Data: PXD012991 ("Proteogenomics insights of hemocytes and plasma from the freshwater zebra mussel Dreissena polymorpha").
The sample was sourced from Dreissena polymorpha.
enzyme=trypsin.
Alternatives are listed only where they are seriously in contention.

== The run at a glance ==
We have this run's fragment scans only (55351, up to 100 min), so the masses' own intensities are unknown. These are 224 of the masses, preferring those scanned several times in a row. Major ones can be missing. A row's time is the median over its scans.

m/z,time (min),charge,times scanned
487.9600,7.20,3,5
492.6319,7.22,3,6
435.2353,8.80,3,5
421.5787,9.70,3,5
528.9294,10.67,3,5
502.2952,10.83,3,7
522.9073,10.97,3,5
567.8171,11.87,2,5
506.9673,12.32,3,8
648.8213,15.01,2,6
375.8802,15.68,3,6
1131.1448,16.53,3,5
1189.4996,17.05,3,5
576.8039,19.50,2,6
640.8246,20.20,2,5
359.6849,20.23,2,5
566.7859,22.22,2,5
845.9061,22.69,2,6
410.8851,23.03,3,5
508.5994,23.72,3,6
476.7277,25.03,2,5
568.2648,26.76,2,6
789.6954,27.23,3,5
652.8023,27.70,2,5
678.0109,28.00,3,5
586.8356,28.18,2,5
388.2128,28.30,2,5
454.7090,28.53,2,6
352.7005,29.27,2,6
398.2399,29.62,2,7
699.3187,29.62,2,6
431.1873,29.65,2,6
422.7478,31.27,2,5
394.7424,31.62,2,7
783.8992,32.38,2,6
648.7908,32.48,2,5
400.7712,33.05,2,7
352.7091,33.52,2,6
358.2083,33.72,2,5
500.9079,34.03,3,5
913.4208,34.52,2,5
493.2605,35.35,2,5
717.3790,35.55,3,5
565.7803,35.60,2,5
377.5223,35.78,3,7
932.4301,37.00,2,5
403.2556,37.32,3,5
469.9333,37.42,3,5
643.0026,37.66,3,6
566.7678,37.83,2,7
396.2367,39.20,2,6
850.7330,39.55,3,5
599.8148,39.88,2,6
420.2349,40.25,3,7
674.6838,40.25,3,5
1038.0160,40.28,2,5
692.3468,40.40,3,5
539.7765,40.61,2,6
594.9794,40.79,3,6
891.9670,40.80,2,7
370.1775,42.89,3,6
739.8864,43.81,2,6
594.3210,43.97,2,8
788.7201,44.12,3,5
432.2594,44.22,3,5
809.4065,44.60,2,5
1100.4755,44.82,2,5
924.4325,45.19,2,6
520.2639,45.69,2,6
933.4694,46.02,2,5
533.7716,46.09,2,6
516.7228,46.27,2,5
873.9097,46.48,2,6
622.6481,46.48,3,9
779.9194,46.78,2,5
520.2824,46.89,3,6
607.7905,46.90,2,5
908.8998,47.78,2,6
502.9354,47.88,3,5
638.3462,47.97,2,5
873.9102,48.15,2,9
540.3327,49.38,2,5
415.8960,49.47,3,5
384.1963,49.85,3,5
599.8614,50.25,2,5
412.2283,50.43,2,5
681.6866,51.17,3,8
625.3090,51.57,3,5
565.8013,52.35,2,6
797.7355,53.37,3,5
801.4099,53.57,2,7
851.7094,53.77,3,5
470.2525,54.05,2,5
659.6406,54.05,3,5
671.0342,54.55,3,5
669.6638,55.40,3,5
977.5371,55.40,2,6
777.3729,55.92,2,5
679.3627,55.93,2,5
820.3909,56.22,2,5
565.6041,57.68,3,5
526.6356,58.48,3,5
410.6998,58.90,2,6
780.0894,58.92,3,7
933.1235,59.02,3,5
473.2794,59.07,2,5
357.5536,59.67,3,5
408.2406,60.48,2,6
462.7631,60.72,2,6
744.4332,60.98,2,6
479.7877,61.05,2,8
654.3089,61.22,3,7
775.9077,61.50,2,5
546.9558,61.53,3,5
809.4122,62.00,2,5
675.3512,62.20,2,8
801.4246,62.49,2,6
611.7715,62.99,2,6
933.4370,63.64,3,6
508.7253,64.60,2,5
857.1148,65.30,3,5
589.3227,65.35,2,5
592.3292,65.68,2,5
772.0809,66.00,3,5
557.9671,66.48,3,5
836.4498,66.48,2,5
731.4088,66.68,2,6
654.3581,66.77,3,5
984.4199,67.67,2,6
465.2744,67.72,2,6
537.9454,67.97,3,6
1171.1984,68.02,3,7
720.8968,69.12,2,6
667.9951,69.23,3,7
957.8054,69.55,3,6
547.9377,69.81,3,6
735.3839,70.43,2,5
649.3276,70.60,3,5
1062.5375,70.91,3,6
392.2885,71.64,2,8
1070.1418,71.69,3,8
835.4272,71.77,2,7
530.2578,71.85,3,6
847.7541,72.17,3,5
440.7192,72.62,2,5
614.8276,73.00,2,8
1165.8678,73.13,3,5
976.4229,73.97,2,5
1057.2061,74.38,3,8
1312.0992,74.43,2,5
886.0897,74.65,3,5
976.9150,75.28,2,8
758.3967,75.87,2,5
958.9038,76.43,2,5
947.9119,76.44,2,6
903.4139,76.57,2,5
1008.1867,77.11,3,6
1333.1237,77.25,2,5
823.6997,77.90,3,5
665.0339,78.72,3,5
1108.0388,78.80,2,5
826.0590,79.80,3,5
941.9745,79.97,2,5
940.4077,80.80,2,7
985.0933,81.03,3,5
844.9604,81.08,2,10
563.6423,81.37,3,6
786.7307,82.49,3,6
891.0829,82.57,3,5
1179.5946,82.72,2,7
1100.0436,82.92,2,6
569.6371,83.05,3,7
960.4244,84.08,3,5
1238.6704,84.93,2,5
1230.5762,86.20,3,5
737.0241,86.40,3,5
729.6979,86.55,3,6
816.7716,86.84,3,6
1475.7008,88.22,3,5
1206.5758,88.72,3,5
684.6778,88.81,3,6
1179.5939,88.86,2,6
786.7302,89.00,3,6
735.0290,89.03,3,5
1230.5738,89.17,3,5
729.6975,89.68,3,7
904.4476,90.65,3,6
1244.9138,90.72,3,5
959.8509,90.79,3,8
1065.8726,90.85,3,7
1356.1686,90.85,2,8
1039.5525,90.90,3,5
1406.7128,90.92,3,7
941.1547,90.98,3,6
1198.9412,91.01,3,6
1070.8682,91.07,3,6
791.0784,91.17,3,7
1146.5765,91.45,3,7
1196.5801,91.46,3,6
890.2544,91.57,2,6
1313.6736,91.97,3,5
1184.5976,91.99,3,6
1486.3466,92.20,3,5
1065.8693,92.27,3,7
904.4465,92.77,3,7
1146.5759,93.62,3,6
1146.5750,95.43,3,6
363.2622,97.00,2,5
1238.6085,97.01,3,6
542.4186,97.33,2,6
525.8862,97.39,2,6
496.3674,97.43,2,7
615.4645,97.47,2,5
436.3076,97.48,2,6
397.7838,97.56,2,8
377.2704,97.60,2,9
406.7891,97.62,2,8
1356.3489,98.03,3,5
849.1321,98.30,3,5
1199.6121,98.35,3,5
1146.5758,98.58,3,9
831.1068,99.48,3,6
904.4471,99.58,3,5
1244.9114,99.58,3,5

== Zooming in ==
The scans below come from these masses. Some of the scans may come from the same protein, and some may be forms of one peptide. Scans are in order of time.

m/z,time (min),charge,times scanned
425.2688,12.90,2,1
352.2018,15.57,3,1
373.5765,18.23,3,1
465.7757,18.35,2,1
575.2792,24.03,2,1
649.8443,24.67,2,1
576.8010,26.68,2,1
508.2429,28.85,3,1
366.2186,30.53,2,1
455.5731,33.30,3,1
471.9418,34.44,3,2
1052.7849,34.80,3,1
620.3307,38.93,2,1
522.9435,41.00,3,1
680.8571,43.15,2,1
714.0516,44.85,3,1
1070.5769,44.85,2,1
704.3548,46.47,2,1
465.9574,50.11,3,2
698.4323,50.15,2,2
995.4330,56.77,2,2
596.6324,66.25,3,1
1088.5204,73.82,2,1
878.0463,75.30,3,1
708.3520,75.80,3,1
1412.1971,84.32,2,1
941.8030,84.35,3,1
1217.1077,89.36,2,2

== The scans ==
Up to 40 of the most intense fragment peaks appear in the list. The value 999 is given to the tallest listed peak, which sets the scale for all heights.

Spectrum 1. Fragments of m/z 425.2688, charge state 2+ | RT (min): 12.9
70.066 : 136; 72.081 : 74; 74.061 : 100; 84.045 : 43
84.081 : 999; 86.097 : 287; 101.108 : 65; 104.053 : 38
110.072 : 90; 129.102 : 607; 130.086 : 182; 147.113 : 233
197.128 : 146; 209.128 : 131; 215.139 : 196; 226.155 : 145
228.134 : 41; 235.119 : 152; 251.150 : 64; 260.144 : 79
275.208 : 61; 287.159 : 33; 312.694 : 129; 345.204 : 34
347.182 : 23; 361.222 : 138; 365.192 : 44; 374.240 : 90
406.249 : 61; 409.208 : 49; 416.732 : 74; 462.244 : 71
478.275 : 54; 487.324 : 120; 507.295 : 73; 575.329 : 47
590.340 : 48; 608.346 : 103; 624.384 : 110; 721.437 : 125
Call: KPHLNIK
Certainty: very high
Runners-up: nothing close
Source protein: Transglutaminase-like domain-containing protein (DPMN_169876, A0A9D4DXB5)
Identified fragments:
70.066 → immonium P
84.081 → immonium K-17
86.097 → immonium L/I
101.108 → a(1)
110.072 → immonium H
129.102 → y(1)-18
130.086 → y(1)-17
147.113 → y(1)
209.128 → b(2)-17
226.155 → b(2)
287.159 → b(5)-17^2
312.694 → y(5)^2
345.204 → b(3)-18
361.222 → y(6)^2
365.192 → internal HLN
374.240 → y(3)
462.244 → internal PHLN
478.275 → internal HLNI
487.324 → y(4)
575.329 → internal PHLNI
590.340 → b(5)
624.384 → y(5)
721.437 → y(6)

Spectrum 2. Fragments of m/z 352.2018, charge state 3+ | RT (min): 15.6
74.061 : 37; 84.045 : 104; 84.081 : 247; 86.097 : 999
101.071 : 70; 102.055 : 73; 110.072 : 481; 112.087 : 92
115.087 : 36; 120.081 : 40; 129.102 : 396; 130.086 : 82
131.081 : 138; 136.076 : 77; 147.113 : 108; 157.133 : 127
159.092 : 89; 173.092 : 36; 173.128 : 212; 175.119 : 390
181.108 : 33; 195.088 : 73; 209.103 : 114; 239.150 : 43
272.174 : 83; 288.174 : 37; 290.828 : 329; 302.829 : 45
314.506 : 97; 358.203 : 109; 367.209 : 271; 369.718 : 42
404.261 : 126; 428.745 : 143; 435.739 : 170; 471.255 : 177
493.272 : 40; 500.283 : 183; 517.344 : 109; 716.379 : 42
Call: IAHGTPFRR
Certainty: very high
Runners-up: nothing close
Source protein: Agmatinase (DPMN_133026, A0A9D4FZD3)
Identified fragments:
74.061 → immonium T
86.097 → immonium L/I
110.072 → immonium H
112.087 → immonium R-17
120.081 → immonium F
157.133 → a(2)
175.119 → y(1)
181.108 → internal AH-28
195.088 → internal HG
209.103 → internal AH
288.174 → y(4)^2
290.828 → y(7)^3
314.506 → y(8)^3
358.203 → y(6)-18^2
367.209 → y(6)^2
435.739 → y(7)^2
471.255 → y(8)^2
716.379 → y(6)-17

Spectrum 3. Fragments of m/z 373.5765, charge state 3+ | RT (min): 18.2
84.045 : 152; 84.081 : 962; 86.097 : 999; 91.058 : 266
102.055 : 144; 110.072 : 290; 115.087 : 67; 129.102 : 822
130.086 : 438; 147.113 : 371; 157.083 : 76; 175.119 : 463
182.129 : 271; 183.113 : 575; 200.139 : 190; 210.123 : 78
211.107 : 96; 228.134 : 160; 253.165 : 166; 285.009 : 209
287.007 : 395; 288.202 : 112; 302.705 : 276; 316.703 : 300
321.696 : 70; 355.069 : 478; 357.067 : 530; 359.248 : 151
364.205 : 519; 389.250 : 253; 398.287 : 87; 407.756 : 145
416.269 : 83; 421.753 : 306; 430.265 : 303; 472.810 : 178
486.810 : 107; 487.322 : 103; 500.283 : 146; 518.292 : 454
Call: LRKPHLNIK
Certainty: very high
Runners-up: nothing close
Source protein: Transglutaminase-like domain-containing protein (DPMN_169876, A0A9D4DXB5)
Identified fragments:
84.081 → immonium K-17
86.097 → immonium L/I
110.072 → immonium H
129.102 → y(1)-18
130.086 → y(1)-17
147.113 → y(1)
253.165 → b(2)-17
316.703 → b(5)^2
398.287 → b(3)
421.753 → b(7)-17^2
430.265 → b(7)^2
486.810 → b(8)^2
487.322 → y(4)

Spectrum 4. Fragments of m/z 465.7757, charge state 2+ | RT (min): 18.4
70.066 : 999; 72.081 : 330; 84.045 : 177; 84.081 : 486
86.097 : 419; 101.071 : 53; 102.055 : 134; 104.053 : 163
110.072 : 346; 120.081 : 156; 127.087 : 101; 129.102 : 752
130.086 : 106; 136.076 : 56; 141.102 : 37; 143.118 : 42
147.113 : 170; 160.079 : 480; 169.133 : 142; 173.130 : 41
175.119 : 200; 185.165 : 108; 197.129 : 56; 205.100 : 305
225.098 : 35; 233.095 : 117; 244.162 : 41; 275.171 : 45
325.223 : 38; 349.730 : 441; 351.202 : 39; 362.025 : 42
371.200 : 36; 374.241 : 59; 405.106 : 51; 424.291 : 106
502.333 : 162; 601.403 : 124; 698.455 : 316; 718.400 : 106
Call: MTPVKVGAK
Certainty: very high
Runners-up: nothing close
Source protein: Transglutaminase-like domain-containing protein (DPMN_169876, A0A9D4DXB5)
Identified fragments:
70.066 → immonium P
72.081 → immonium V
84.081 → immonium K-17
104.053 → immonium M
129.102 → y(1)-18
130.086 → y(1)-17
147.113 → y(1)
169.133 → internal PV-28
197.129 → internal PV
205.100 → a(2)
233.095 → b(2)
275.171 → y(3)
325.223 → internal PVK
349.730 → y(7)^2
374.241 → y(4)
424.291 → internal PVKV
502.333 → y(5)
601.403 → y(6)
698.455 → y(7)

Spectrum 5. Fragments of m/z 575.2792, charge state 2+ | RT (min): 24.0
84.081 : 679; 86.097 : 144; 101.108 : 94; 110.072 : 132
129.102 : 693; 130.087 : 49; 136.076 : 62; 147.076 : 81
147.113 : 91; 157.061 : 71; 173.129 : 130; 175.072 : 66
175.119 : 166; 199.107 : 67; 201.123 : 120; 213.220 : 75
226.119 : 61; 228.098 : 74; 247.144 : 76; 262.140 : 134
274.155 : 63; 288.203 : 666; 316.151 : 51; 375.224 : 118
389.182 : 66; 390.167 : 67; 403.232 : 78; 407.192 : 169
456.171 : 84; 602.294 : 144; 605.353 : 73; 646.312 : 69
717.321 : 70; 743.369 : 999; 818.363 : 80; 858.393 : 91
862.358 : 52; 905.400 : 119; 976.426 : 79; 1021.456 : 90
Call: KYDPGADDLR
Certainty: very high
Runners-up: nothing close
Source protein: Transglutaminase-like domain-containing protein (DPMN_169876, A0A9D4DXB5)
Identified fragments:
84.081 → immonium K-17
86.097 → immonium L/I
101.108 → a(1)
136.076 → immonium Y
175.119 → y(1)
226.119 → internal PGA
274.155 → b(2)-18
288.203 → y(2)
389.182 → b(3)-18
390.167 → b(3)-17
403.232 → y(3)
407.192 → b(3)
456.171 → internal PGADD
646.312 → y(6)
743.369 → y(7)
858.393 → y(8)
862.358 → b(8)
1021.456 → y(9)

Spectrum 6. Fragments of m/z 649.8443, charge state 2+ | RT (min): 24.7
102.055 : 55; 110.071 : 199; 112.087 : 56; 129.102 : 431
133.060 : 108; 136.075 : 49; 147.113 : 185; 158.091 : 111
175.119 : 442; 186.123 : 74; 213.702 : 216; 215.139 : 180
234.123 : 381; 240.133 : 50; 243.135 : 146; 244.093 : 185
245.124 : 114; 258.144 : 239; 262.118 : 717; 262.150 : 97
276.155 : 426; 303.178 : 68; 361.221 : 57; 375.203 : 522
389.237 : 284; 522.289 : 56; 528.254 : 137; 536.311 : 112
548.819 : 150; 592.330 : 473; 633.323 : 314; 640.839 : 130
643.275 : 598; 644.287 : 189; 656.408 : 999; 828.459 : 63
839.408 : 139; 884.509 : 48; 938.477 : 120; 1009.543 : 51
Call: DQARGDPVVVSR
Certainty: very high
Runners-up: nothing close
Source protein: Transglutaminase-like domain-containing protein (DPMN_169876, A0A9D4DXB5)
Identified fragments:
112.087 → immonium R-17
158.091 → y(1)-17
175.119 → y(1)
244.093 → b(2)
245.124 → y(2)-17
262.150 → y(2)
361.221 → y(3)
528.254 → b(5)
592.330 → y(11)^2
640.839 → parent-18^2
643.275 → b(6)
656.408 → y(6)
828.459 → y(8)
839.408 → b(8)
938.477 → b(9)

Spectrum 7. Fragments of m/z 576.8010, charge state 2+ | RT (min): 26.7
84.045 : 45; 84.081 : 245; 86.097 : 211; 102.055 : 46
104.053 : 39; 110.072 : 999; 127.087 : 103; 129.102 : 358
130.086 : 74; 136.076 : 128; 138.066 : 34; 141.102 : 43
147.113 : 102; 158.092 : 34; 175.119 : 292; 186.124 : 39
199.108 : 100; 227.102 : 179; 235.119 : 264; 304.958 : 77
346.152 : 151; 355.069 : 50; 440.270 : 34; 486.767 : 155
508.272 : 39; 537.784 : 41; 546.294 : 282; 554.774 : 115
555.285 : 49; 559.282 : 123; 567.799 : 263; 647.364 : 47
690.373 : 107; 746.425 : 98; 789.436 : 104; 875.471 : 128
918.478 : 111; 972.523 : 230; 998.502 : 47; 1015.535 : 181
Call: HPEM[+15.9949]PRKNK
Certainty: high
Runners-up: nothing close
Source protein: Uncharacterized protein (DPMN_018359, A0A9D4ND23)
Identified fragments:
84.045 → immonium E-18
84.081 → immonium K-17
102.055 → immonium E
104.053 → immonium M
110.072 → immonium H
129.102 → y(1)-18
130.086 → y(1)-17
147.113 → y(1)
199.108 → internal PE-28
227.102 → internal PE
235.119 → b(2)
346.152 → b(3)-18
508.272 → y(8)^2
567.799 → parent-18^2
789.436 → y(6)
918.478 → y(7)
998.502 → y(8)-17
1015.535 → y(8)

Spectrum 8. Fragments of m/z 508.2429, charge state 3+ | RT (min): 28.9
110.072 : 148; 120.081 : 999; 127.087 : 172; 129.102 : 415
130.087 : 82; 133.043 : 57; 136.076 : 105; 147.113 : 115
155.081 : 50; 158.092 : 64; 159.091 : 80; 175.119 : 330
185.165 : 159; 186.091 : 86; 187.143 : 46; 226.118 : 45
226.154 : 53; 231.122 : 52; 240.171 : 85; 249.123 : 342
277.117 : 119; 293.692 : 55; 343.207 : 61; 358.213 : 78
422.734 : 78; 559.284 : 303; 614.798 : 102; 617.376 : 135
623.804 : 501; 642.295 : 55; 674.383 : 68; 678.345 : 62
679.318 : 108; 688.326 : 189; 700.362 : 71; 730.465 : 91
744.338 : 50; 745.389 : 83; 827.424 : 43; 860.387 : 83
Call: FEEGSEEERAAIR
Certainty: very high
Runners-up: nothing close
Source protein: Transglutaminase-like domain-containing protein (DPMN_169876, A0A9D4DXB5)
Identified fragments:
120.081 → immonium F
158.092 → y(1)-17
175.119 → y(1)
249.123 → a(2)
277.117 → b(2)
293.692 → y(5)^2
358.213 → y(6)^2
422.734 → y(7)^2
559.284 → y(10)^2
614.798 → y(11)-18^2
623.804 → y(11)^2
679.318 → y(12)-18^2
688.326 → y(12)^2

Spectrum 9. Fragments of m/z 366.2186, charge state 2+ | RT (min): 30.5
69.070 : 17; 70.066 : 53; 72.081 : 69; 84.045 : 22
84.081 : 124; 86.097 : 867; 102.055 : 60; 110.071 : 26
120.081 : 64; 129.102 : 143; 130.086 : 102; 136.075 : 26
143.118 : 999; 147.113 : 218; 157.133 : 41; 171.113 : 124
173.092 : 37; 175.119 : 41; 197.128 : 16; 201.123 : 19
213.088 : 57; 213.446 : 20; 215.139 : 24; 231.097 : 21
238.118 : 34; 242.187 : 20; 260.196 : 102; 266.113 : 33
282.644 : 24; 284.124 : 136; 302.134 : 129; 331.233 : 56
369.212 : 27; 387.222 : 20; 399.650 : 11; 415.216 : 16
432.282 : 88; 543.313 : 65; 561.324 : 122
Call: VAETALK
Certainty: high
Runners-up: nothing close
Source protein: AIG1-type G domain-containing protein (DPMN_145174, A0A9D4F844)
Identified fragments:
72.081 → immonium V
84.045 → immonium E-18
84.081 → immonium K-17
86.097 → immonium L/I
102.055 → immonium E
129.102 → y(1)-18
130.086 → y(1)-17
143.118 → a(2)
147.113 → y(1)
171.113 → b(2)
173.092 → internal TA
213.088 → internal ET-18
231.097 → internal ET
242.187 → y(2)-18
260.196 → y(2)
284.124 → internal AET-18
302.134 → internal AET
331.233 → y(3)
415.216 → internal ETAL
432.282 → y(4)
543.313 → y(5)-18
561.324 → y(5)

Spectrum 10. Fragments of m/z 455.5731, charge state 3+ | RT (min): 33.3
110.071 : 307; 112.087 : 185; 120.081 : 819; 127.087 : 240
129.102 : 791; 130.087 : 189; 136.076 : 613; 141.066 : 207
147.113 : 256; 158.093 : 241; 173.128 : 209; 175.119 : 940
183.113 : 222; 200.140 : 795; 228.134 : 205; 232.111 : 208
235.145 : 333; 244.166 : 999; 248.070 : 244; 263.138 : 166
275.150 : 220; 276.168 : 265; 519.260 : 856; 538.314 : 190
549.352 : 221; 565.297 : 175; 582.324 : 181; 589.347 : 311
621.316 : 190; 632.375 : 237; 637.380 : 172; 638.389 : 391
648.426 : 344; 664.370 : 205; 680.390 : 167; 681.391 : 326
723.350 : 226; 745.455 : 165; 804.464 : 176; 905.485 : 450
Call: ISC[+57.0215]VC[+57.0215]IVKETR
Certainty: very high
Runners-up: nothing close
Source protein: a variant or close relative of Transglutaminase-like domain-containing protein (DPMN_169876, A0A9D4DXB5)
Identified fragments:
112.087 → immonium R-17
158.093 → y(1)-17
173.128 → a(2)
175.119 → y(1)
183.113 → b(2)-18
276.168 → y(2)
632.375 → y(5)
745.455 → y(6)
905.485 → y(7)

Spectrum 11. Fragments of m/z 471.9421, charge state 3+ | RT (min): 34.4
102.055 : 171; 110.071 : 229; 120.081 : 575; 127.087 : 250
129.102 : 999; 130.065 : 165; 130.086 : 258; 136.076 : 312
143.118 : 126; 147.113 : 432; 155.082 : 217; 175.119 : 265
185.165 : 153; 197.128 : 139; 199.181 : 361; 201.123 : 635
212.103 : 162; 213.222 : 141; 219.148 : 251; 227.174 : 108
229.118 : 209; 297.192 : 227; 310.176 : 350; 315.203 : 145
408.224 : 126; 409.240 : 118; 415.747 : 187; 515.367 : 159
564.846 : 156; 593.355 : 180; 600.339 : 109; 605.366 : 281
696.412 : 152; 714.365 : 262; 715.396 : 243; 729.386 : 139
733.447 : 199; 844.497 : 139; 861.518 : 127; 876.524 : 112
Call: VEGPGIQKPVVYK
Certainty: very high
Runners-up: nothing close
Source protein: Transglutaminase-like domain-containing protein (DPMN_169876, A0A9D4DXB5)
Identified fragments:
102.055 → immonium E
129.102 → y(1)-18
130.086 → y(1)-17
136.076 → immonium Y
147.113 → y(1)
201.123 → a(2)
212.103 → internal GPG
229.118 → b(2)
310.176 → y(2)
409.240 → y(3)
564.846 → y(10)^2
593.355 → y(11)^2
605.366 → y(5)
844.497 → y(7)-17
861.518 → y(7)

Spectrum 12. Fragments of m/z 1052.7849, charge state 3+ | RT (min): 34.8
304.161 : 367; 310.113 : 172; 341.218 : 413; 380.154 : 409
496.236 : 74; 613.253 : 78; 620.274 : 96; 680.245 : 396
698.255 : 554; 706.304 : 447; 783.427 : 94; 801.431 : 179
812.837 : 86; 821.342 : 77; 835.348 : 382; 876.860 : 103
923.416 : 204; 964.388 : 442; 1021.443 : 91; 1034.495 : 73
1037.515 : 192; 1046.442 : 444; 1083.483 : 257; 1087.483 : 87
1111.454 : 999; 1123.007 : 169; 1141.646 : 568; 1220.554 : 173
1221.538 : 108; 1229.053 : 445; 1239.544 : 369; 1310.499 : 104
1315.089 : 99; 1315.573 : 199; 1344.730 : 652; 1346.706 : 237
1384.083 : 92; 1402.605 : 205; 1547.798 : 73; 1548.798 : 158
Call: EMQHGDPDREDVTNQYKFEEGSEEER selected as M+2
Certainty: high
Runners-up: nothing close
Source protein: a variant or close relative of Transglutaminase-like domain-containing protein (DPMN_169876, A0A9D4DXB5)
Identified fragments:
304.161 → y(2)
310.113 → internal HGD
613.253 → internal PDRED
620.274 → y(10)^2
680.245 → b(6)-18
698.255 → b(6)
706.304 → y(6)
812.837 → b(14)^2
835.348 → y(7)
876.860 → b(15)^2
964.388 → y(8)
1046.442 → parent-17^3
1087.483 → b(18)-17^2
1111.454 → y(9)
1123.007 → y(18)^2
1220.554 → y(20)-17^2
1221.538 → y(10)-18
1229.053 → y(20)^2
1239.544 → y(10)
1310.499 → b(11)
1315.089 → y(22)^2
1402.605 → y(11)

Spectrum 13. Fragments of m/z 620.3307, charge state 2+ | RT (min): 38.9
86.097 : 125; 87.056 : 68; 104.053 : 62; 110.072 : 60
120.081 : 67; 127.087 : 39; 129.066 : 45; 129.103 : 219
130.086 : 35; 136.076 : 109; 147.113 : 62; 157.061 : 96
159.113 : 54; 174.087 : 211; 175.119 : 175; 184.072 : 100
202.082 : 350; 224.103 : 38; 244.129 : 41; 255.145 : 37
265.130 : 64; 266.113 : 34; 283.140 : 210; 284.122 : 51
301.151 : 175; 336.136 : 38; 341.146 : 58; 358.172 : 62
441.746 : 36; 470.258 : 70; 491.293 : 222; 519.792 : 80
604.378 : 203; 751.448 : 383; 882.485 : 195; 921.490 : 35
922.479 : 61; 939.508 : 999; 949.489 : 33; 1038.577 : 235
Call: NSVGMFISTKR
Certainty: very high
Runners-up: nothing close
Source protein: Transglutaminase-like domain-containing protein (DPMN_169876, A0A9D4DXB5)
Identified fragments:
86.097 → immonium L/I
87.056 → a(1)
104.053 → immonium M
120.081 → immonium F
174.087 → a(2)
175.119 → y(1)
184.072 → b(2)-18
202.082 → b(2)
244.129 → internal SVG
283.140 → b(3)-18
284.122 → b(3)-17
301.151 → b(3)
336.136 → internal GMF
341.146 → b(4)-17
358.172 → b(4)
441.746 → y(7)^2
470.258 → y(8)^2
491.293 → y(4)
519.792 → y(9)^2
604.378 → y(5)
751.448 → y(6)
882.485 → y(7)
921.490 → y(8)-18
922.479 → y(8)-17
939.508 → y(8)
1038.577 → y(9)

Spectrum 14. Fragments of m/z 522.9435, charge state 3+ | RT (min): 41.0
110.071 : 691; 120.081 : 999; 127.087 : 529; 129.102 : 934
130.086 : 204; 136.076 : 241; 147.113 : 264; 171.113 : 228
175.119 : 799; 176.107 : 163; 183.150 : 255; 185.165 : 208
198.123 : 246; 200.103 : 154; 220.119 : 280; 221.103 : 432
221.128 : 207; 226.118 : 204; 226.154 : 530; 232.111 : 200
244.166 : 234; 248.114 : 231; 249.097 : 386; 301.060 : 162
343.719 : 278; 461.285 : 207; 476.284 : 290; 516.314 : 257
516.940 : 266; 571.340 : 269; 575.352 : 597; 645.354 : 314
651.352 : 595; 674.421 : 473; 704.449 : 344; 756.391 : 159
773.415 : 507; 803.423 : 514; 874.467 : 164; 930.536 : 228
Call: QHC[+57.0215]VIQDELRLR
Certainty: high
Runners-up: nothing close
Source protein: Transglutaminase-like domain-containing protein (DPMN_169876, A0A9D4DXB5)
Identified fragments:
110.071 → immonium H
175.119 → y(1)
248.114 → b(2)-18
249.097 → b(2)-17
343.719 → y(5)^2
516.940 → parent-18^3
571.340 → y(9)^2
651.352 → y(10)^2

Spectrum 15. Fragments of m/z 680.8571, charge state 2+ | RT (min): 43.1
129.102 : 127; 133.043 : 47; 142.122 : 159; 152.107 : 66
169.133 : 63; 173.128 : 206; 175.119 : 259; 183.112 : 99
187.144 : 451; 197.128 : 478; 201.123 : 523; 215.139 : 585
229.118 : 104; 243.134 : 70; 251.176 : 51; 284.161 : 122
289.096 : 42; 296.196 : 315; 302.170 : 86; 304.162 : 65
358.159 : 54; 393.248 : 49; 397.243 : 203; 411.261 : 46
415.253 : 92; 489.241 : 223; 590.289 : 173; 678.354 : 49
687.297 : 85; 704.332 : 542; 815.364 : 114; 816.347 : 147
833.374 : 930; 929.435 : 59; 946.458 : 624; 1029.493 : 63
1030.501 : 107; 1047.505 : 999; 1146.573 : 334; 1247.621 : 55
Call: LTVTLENTGQER
Certainty: very high
Runners-up: nothing close
Source protein: Transglutaminase-like domain-containing protein (DPMN_169876, A0A9D4DXB5)
Identified fragments:
173.128 → internal TV-28
175.119 → y(1)
183.112 → internal TV-18
187.144 → a(2)
197.128 → b(2)-18
201.123 → internal TV
215.139 → b(2)
243.134 → internal LE
284.161 → internal TVT-18
296.196 → b(3)-18
302.170 → internal TVT
304.162 → y(2)
397.243 → b(4)-18
415.253 → b(4)
489.241 → y(4)
590.289 → y(5)
704.332 → y(6)
815.364 → y(7)-18
816.347 → y(7)-17
833.374 → y(7)
929.435 → y(8)-17
946.458 → y(8)
1029.493 → y(9)-18
1047.505 → y(9)
1146.573 → y(10)
1247.621 → y(11)

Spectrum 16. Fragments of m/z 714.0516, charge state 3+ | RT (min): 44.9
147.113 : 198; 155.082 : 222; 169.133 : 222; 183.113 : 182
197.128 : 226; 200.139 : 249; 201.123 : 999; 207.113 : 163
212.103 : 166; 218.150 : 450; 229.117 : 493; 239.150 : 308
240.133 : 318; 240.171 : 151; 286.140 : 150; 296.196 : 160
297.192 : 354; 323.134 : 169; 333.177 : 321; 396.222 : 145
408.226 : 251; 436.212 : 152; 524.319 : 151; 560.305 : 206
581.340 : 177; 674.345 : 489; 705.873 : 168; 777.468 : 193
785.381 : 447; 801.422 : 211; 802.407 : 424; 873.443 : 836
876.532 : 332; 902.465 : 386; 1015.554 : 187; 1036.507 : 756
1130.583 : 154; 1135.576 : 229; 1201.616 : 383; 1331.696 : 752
Call: VEGPGIQKPVVYAQNNIDAK
Certainty: very high
Runners-up: nothing close
Source protein: a variant or close relative of Transglutaminase-like domain-containing protein (DPMN_169876, A0A9D4DXB5)
Identified fragments:
147.113 → y(1)
155.082 → internal GP
169.133 → internal PV-28
197.128 → internal PV
200.139 → y(2)-18
201.123 → a(2)
212.103 → internal GPG
218.150 → y(2)
229.117 → b(2)
286.140 → b(3)
296.196 → internal PVV
333.177 → y(3)
396.222 → b(8)-18^2
524.319 → internal PGIQK
560.305 → y(5)
674.345 → y(6)
785.381 → y(7)-17
802.407 → y(7)
873.443 → y(8)
1036.507 → y(9)
1135.576 → y(10)
1331.696 → y(12)

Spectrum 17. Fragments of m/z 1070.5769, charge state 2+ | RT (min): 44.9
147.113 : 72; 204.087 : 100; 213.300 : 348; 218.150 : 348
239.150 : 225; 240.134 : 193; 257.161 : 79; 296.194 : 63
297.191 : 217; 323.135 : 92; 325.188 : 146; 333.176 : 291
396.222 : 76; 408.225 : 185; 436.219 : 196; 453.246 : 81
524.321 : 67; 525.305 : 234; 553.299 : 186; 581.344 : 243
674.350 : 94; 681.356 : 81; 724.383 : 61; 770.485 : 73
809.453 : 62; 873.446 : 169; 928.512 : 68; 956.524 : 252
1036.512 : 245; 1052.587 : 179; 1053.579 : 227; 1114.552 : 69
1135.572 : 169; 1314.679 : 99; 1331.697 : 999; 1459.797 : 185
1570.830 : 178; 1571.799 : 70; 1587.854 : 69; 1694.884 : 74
The same neutral mass as scan 16, in a different charge state and at about the same time. Shared peaks include that scan's y(1), y(2), y(3), y(6), y(8), y(9), y(10) and y(12).
Call: VEGPGIQKPVVYAQNNIDAK
Certainty: very high
Runners-up: nothing close
Source protein: a variant or close relative of Transglutaminase-like domain-containing protein (DPMN_169876, A0A9D4DXB5)
Identified fragments:
147.113 → y(1)
218.150 → y(2)
257.161 → internal QK
325.188 → internal GPGI
333.176 → y(3)
396.222 → internal PGIQ
524.321 → internal PGIQK
525.305 → a(6)
553.299 → b(6)
674.350 → y(6)
681.356 → b(7)
809.453 → b(8)
873.446 → y(8)
956.524 → y(18)^2
1036.512 → y(9)
1135.572 → y(10)
1314.679 → y(12)-17
1331.697 → y(12)
1459.797 → y(13)
1570.830 → y(14)-17
1587.854 → y(14)
1694.884 → b(16)

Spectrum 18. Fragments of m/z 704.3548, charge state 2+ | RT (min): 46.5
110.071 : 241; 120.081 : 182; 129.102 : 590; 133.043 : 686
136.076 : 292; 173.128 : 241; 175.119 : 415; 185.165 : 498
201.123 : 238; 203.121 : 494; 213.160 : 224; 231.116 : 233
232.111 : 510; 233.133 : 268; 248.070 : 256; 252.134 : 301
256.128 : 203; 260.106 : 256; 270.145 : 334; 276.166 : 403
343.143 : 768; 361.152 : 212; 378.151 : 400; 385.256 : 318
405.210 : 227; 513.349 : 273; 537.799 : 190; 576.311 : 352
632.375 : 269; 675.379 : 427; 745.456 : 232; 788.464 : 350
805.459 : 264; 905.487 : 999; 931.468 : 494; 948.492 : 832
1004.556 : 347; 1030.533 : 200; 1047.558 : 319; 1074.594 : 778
Against scan 10, this peptide measures about 43.00 Da heavier. The peaks in common include that scan's y(1) and y(2). Moved by the same mass: that scan's y(5) to 675.379, y(6) to 788.464, y(7) to 948.492.
Call: ISC[+57.0215]VC[+57.0215]IVK[+43.0058]ETR
Certainty: high
Runners-up: nothing close
Source protein: a variant or close relative of Transglutaminase-like domain-containing protein (DPMN_169876, A0A9D4DXB5)
Identified fragments:
133.043 → immonium C(cam)
173.128 → a(2)
175.119 → y(1)
201.123 → b(2)
276.166 → y(2)
343.143 → b(3)-18
361.152 → b(3)
405.210 → y(3)
576.311 → y(4)
675.379 → y(5)
788.464 → y(6)
931.468 → y(7)-17
948.492 → y(7)
1030.533 → y(8)-17
1047.558 → y(8)

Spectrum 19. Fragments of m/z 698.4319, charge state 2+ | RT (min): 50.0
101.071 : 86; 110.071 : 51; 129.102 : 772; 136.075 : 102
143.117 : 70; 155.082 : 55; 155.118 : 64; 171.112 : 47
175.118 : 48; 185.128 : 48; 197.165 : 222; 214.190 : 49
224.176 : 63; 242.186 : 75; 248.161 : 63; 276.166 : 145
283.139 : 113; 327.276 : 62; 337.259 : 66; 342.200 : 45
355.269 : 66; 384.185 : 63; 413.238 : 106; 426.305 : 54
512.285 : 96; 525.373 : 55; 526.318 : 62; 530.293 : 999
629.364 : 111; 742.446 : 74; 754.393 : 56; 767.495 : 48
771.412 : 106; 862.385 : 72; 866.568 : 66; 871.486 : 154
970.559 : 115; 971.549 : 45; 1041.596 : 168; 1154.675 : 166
Call: KIIAVELVPGQTK
Certainty: very high
Runners-up: nothing close
Source protein: Transglutaminase-like domain-containing protein (DPMN_169876, A0A9D4DXB5)
Identified fragments:
101.071 → immonium Q
129.102 → y(1)-18
143.117 → internal AV-28
155.082 → internal PG
171.112 → internal AV
185.128 → internal IA
214.190 → a(2)
224.176 → b(2)-18
242.186 → b(2)
248.161 → y(2)
283.139 → internal PGQ
327.276 → a(3)
337.259 → b(3)-18
342.200 → internal VEL
355.269 → b(3)
384.185 → internal PGQT
413.238 → internal IAVE
426.305 → b(4)
512.285 → y(5)-18
525.373 → b(5)
530.293 → y(5)
629.364 → y(6)
742.446 → y(7)
767.495 → b(7)
866.568 → b(8)
871.486 → y(8)
970.559 → y(9)
1041.596 → y(10)
1154.675 → y(11)

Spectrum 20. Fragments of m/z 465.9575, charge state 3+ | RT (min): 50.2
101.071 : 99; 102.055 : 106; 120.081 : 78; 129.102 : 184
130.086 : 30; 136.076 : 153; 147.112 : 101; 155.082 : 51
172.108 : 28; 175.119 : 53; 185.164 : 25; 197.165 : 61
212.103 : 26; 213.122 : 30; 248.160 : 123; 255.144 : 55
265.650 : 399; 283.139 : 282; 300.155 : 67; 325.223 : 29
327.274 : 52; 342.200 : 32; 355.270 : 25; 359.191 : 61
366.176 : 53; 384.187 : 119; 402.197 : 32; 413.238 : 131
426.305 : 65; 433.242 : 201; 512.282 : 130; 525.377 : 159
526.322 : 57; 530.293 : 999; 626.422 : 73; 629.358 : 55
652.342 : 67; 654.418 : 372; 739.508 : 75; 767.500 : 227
The same neutral mass as scan 19, in a different charge state and at about the same time. Recurring here: scan 19's b(3), b(4), b(5), b(7), y(2), y(5) and y(6).
Call: KIIAVELVPGQTK
Certainty: very high
Runners-up: nothing close
Source protein: Transglutaminase-like domain-containing protein (DPMN_169876, A0A9D4DXB5)
Identified fragments:
101.071 → immonium Q
102.055 → immonium E
129.102 → y(1)-18
130.086 → y(1)-17
147.112 → y(1)
155.082 → internal PG
248.160 → y(2)
265.650 → y(5)^2
283.139 → internal PGQ
300.155 → internal AVE
327.274 → a(3)
342.200 → internal VEL
355.270 → b(3)
359.191 → y(3)-17
384.187 → internal PGQT
413.238 → internal IAVE
426.305 → b(4)
433.242 → y(4)
512.282 → y(5)-18
525.377 → b(5)
530.293 → y(5)
626.422 → a(6)
629.358 → y(6)
654.418 → b(6)
739.508 → a(7)
767.500 → b(7)

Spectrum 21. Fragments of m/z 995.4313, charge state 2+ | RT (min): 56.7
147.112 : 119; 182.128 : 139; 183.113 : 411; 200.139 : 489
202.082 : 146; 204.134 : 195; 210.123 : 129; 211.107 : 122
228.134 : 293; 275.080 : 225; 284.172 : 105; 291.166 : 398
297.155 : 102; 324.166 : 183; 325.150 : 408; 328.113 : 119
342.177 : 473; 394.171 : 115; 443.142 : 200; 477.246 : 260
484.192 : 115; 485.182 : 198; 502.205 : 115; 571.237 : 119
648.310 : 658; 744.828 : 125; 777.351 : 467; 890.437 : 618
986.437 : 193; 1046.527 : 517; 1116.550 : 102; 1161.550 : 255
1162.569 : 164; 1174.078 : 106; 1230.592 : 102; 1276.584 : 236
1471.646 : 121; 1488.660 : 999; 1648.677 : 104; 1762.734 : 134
Call: QVNC[+57.0215]PDDDGVLEGNWSGK
Certainty: very high
Runners-up: nothing close
Source protein: Transglutaminase-like domain-containing protein (DPMN_169876, A0A9D4DXB5)
Identified fragments:
147.112 → y(1)
200.139 → a(2)
204.134 → y(2)
210.123 → b(2)-18
211.107 → b(2)-17
228.134 → b(2)
275.080 → internal NC[+57.0215]
291.166 → y(3)
324.166 → b(3)-18
325.150 → b(3)-17
328.113 → internal PDD
342.177 → b(3)
443.142 → internal PDDD
477.246 → y(4)
484.192 → b(4)-18
485.182 → b(4)-17
502.205 → b(4)
648.310 → y(6)
744.828 → y(14)^2
777.351 → y(7)
890.437 → y(8)
986.437 → parent-18^2
1046.527 → y(10)
1161.550 → y(11)
1276.584 → y(12)
1471.646 → y(14)-17
1488.660 → y(14)
1648.677 → y(15)
1762.734 → y(16)

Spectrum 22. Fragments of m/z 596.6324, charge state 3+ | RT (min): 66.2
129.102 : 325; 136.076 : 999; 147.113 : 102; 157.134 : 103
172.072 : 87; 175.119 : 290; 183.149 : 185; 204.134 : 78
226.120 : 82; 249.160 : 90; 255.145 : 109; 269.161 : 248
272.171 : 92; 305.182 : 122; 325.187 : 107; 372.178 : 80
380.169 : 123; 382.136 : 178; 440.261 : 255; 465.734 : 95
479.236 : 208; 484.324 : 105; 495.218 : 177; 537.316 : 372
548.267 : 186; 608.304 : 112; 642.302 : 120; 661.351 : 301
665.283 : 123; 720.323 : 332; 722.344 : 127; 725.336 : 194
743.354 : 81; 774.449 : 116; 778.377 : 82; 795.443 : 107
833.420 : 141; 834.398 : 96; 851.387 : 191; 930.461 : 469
Call: DEHLLNEYILNETGK
Certainty: very high
Runners-up: nothing close
Source protein: Transglutaminase-like domain-containing protein (DPMN_169876, A0A9D4DXB5)
Identified fragments:
129.102 → y(1)-18
136.076 → immonium Y
147.113 → y(1)
204.134 → y(2)
305.182 → y(3)
382.136 → b(3)
495.218 → b(4)
548.267 → y(5)
608.304 → b(5)
661.351 → y(6)
722.344 → b(6)
851.387 → b(7)
Another precursor seems to contribute: HGGQVYTIPLGGMWNR [z=3] - y(1) 175.119, b(4) 380.169, b(5) 479.236, b(6) 642.302, y(6) 720.323, y(8) 930.461

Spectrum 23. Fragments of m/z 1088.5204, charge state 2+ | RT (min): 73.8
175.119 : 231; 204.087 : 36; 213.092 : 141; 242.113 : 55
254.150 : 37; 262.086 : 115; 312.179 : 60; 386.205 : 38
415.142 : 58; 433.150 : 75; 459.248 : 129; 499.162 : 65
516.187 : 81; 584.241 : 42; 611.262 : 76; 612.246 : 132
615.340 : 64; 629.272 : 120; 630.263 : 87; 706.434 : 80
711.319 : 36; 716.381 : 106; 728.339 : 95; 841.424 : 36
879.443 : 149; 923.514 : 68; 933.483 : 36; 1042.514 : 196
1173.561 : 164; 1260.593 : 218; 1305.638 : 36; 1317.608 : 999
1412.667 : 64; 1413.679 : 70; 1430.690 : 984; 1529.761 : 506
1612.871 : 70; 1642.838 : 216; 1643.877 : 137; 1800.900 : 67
Call: TC[+57.0215]NGTLVLGSMYYTGVFHR
Certainty: very high
Runners-up: nothing close
Source protein: Transglutaminase-like domain-containing protein (DPMN_169876, A0A9D4DXB5)
Identified fragments:
175.119 → y(1)
262.086 → b(2)
312.179 → y(2)
386.205 → internal NGTL
415.142 → b(4)-18
433.150 → b(4)
459.248 → y(3)
516.187 → b(5)-18
615.340 → y(5)
629.272 → b(6)-18
630.263 → b(6)-17
716.381 → y(6)
728.339 → b(7)-18
841.424 → b(8)-18
879.443 → y(7)
1042.514 → y(8)
1173.561 → y(9)
1260.593 → y(10)
1317.608 → y(11)
1412.667 → y(12)-18
1413.679 → y(12)-17
1430.690 → y(12)
1529.761 → y(13)
1642.838 → y(14)
1800.900 → y(16)

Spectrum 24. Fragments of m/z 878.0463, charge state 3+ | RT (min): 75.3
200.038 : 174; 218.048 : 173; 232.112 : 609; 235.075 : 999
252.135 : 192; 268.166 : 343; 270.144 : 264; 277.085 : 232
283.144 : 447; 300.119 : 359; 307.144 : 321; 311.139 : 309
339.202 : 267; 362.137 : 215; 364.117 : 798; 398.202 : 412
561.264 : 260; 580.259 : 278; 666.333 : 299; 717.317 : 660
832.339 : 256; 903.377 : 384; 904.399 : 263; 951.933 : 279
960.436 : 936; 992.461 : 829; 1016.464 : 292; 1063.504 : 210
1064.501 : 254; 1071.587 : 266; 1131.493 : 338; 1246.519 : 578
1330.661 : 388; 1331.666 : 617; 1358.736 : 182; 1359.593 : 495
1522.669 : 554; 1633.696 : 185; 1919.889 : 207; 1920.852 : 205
Call: SM[+15.9949]EYSVPATQYLDDLADHC[+57.0215]LC[+57.0215]K
Certainty: high
Runners-up: nothing close
Source protein: a variant or close relative of Transglutaminase-like domain-containing protein (DPMN_169876, A0A9D4DXB5)
Identified fragments:
235.075 → b(2)
252.135 → internal PAT-18
268.166 → internal VPA
270.144 → internal PAT
277.085 → internal M[+15.9949]E
300.119 → b(3)-64
307.144 → y(2)
364.117 → b(3)
398.202 → internal PATQ
561.264 → internal PATQY
580.259 → y(4)
717.317 → y(5)
832.339 → y(6)
903.377 → y(7)
960.436 → y(16)^2
1016.464 → y(8)
1131.493 → y(9)
1246.519 → y(10)
1359.593 → y(11)
1522.669 → y(12)
1633.696 → y(13)-17

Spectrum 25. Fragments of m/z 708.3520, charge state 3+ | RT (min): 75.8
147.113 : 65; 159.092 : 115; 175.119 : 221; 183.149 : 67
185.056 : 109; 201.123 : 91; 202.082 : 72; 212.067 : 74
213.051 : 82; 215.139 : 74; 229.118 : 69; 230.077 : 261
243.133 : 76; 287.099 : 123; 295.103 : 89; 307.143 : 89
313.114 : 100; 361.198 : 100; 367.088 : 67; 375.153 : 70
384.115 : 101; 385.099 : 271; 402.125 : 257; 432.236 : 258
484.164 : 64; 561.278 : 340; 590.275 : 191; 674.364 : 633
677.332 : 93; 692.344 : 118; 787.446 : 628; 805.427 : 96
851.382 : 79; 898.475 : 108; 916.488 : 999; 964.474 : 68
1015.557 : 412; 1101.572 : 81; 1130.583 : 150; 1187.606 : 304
Call: YEHKDPIYILFNPWC[+57.0215]K
Certainty: high
Runners-up: nothing close
Source protein: Transglutaminase-like domain-containing protein (DPMN_169876, A0A9D4DXB5)
Identified fragments:
147.113 → y(1)
159.092 → immonium W
307.143 → y(2)
590.275 → y(4)
851.382 → y(6)
964.474 → y(7)
Another precursor seems to contribute: DNGDVEIIEAWR [z=2] - y(1) 175.119, b(2) 230.077, b(3) 287.099, y(2) 361.198, b(4) 402.125, y(3) 432.236, y(4) 561.278, y(5) 674.364, y(6) 787.446, y(7) 916.488, y(8) 1015.557, y(9) 1130.583, y(10) 1187.606

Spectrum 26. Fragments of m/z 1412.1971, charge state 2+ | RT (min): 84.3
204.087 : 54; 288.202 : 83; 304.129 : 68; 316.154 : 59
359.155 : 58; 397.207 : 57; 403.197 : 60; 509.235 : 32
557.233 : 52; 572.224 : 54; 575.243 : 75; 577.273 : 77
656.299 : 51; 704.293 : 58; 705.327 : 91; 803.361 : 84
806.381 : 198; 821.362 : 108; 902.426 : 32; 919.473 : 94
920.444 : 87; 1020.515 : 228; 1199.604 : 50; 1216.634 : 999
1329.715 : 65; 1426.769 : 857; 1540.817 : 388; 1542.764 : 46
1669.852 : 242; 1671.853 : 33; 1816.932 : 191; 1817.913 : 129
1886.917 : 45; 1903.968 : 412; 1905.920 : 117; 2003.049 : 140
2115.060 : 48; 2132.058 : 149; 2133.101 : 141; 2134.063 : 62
Call: VGDSFSVEVSFENPLPVTLTQC[+57.0215]ELR
Certainty: very high
Runners-up: nothing close
Source protein: Transglutaminase-like domain-containing protein (DPMN_169876, A0A9D4DXB5)
Identified fragments:
288.202 → y(2)
359.155 → b(4)
575.243 → b(6)-18
577.273 → y(4)
705.327 → y(5)
803.361 → b(8)-18
806.381 → y(6)
821.362 → b(8)
902.426 → b(9)-18
919.473 → y(7)
920.444 → b(9)
1020.515 → y(8)
1199.604 → y(10)-17
1216.634 → y(10)
1329.715 → y(11)
1426.769 → y(12)
1540.817 → y(13)
1669.852 → y(14)
1816.932 → y(15)
1886.917 → b(18)-18
1903.968 → y(16)
2003.049 → y(17)
2115.060 → y(18)-17
2132.058 → y(18)

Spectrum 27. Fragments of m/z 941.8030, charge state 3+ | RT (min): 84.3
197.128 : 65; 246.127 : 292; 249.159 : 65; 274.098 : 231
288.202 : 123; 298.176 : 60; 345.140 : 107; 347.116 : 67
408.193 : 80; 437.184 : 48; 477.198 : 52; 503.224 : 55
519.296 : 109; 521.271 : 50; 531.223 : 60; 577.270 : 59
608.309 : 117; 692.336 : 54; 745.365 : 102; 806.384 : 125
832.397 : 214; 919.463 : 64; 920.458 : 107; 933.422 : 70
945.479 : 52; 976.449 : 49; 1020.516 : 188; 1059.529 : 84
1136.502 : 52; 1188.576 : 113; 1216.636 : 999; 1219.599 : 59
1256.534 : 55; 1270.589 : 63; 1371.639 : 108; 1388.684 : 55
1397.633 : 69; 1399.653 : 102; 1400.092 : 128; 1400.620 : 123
Same neutral mass as scan 26, in a different charge state and at about the same time. The peaks in common include that scan's y(2), y(4), y(6), y(7), y(8) and y(10).
Call: VGDSFSVEVSFENPLPVTLTQC[+57.0215]ELR
Certainty: high
Runners-up: nothing close
Source protein: Transglutaminase-like domain-containing protein (DPMN_169876, A0A9D4DXB5)
Identified fragments:
288.202 → y(2)
298.176 → internal PVT
531.223 → internal QC[+57.0215]EL
577.270 → y(4)
692.336 → b(7)
806.384 → y(6)
919.463 → y(7)
1020.516 → y(8)
1216.636 → y(10)
1397.633 → b(13)

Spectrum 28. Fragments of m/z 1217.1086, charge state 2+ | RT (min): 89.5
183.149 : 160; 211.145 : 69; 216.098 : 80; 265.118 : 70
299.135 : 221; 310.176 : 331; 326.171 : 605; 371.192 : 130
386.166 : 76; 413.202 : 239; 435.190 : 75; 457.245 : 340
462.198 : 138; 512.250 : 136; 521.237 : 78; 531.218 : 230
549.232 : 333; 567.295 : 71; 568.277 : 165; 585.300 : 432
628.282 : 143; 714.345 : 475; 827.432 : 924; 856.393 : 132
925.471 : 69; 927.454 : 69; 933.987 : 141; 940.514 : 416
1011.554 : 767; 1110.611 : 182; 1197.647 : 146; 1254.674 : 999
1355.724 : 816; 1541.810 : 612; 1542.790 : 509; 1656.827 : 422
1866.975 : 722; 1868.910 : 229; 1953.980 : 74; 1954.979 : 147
Call: YTGGTSPLDWTGSVAILEQFYK
Certainty: very high
Runners-up: nothing close
Source protein: Transglutaminase-like domain-containing protein (DPMN_169876, A0A9D4DXB5)
Identified fragments:
183.149 → internal PL-28
211.145 → internal PL
216.098 → internal TGG
265.118 → b(2)
310.176 → y(2)
326.171 → internal PLD
371.192 → internal LEQ
413.202 → internal SPLD
457.245 → y(3)
462.198 → b(5)-18
512.250 → internal PLDW
549.232 → b(6)-18
567.295 → y(4)-18
568.277 → y(4)-17
585.300 → y(4)
714.345 → y(5)
827.432 → y(6)
925.471 → y(16)-17^2
933.987 → y(16)^2
940.514 → y(7)
1011.554 → y(8)
1110.611 → y(9)
1197.647 → y(10)
1254.674 → y(11)
1355.724 → y(12)
1541.810 → y(13)
1656.827 → y(14)
1866.975 → y(16)
1953.980 → y(17)
1954.979 → y(17) M+1

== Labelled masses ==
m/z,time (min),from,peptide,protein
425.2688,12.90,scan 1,KPHLNIK,Transglutaminase-like domain-containing protein (A0A9D4DXB5)
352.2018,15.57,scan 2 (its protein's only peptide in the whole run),IAHGTPFRR,Agmatinase (A0A9D4FZD3) (rests on one peptide)
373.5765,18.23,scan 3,LRKPHLNIK,Transglutaminase-like domain-containing protein (A0A9D4DXB5)
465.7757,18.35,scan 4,MTPVKVGAK,Transglutaminase-like domain-containing protein (A0A9D4DXB5)
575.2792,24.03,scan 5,KYDPGADDLR,Transglutaminase-like domain-containing protein (A0A9D4DXB5)
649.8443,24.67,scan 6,DQARGDPVVVSR,Transglutaminase-like domain-containing protein (A0A9D4DXB5)
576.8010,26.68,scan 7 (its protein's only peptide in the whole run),HPEM[+15.9949]PRKNK,Uncharacterized protein (A0A9D4ND23) (rests on one peptide)
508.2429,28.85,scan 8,FEEGSEEERAAIR,Transglutaminase-like domain-containing protein (A0A9D4DXB5)
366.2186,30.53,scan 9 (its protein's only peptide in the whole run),VAETALK,AIG1-type G domain-containing protein (A0A9D4F844) (rests on one peptide)
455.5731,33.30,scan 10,ISC[+57.0215]VC[+57.0215]IVKETR,a variant or close relative of Transglutaminase-like domain-containing protein (A0A9D4DXB5)
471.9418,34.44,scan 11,VEGPGIQKPVVYK,Transglutaminase-like domain-containing protein (A0A9D4DXB5)
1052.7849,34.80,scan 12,EMQHGDPDREDVTNQYKFEEGSEEER selected as M+2,a variant or close relative of Transglutaminase-like domain-containing protein (A0A9D4DXB5)
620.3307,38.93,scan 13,NSVGMFISTKR,Transglutaminase-like domain-containing protein (A0A9D4DXB5)
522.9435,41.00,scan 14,QHC[+57.0215]VIQDELRLR,Transglutaminase-like domain-containing protein (A0A9D4DXB5)
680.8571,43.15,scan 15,LTVTLENTGQER,Transglutaminase-like domain-containing protein (A0A9D4DXB5)
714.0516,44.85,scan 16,VEGPGIQKPVVYAQNNIDAK,a variant or close relative of Transglutaminase-like domain-containing protein (A0A9D4DXB5)
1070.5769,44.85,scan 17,VEGPGIQKPVVYAQNNIDAK,a variant or close relative of Transglutaminase-like domain-containing protein (A0A9D4DXB5)
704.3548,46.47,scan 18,ISC[+57.0215]VC[+57.0215]IVK[+43.0058]ETR,a variant or close relative of Transglutaminase-like domain-containing protein (A0A9D4DXB5)
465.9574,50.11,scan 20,KIIAVELVPGQTK,Transglutaminase-like domain-containing protein (A0A9D4DXB5)
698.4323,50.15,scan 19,KIIAVELVPGQTK,Transglutaminase-like domain-containing protein (A0A9D4DXB5)
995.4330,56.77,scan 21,QVNC[+57.0215]PDDDGVLEGNWSGK,Transglutaminase-like domain-containing protein (A0A9D4DXB5)
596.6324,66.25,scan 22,DEHLLNEYILNETGK,Transglutaminase-like domain-containing protein (A0A9D4DXB5)
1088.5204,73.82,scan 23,TC[+57.0215]NGTLVLGSMYYTGVFHR,Transglutaminase-like domain-containing protein (A0A9D4DXB5)
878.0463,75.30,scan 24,SM[+15.9949]EYSVPATQYLDDLADHC[+57.0215]LC[+57.0215]K,a variant or close relative of Transglutaminase-like domain-containing protein (A0A9D4DXB5)
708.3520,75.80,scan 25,YEHKDPIYILFNPWC[+57.0215]K,Transglutaminase-like domain-containing protein (A0A9D4DXB5)
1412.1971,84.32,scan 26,VGDSFSVEVSFENPLPVTLTQC[+57.0215]ELR,Transglutaminase-like domain-containing protein (A0A9D4DXB5)
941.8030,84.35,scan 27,VGDSFSVEVSFENPLPVTLTQC[+57.0215]ELR,Transglutaminase-like domain-containing protein (A0A9D4DXB5)
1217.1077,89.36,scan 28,YTGGTSPLDWTGSVAILEQFYK,Transglutaminase-like domain-containing protein (A0A9D4DXB5)

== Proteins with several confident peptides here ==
- Scans 1, 3, 4, 5, 6, 8, 10, 11, 12, 13, 14, 15, 16, 17, 18, 19, 20, 21, 22, 23, 24, 25, 26, 27 and 28: 21 peptides of Transglutaminase-like domain-containing protein (DPMN_169876, A0A9D4DXB5) or of its close relatives.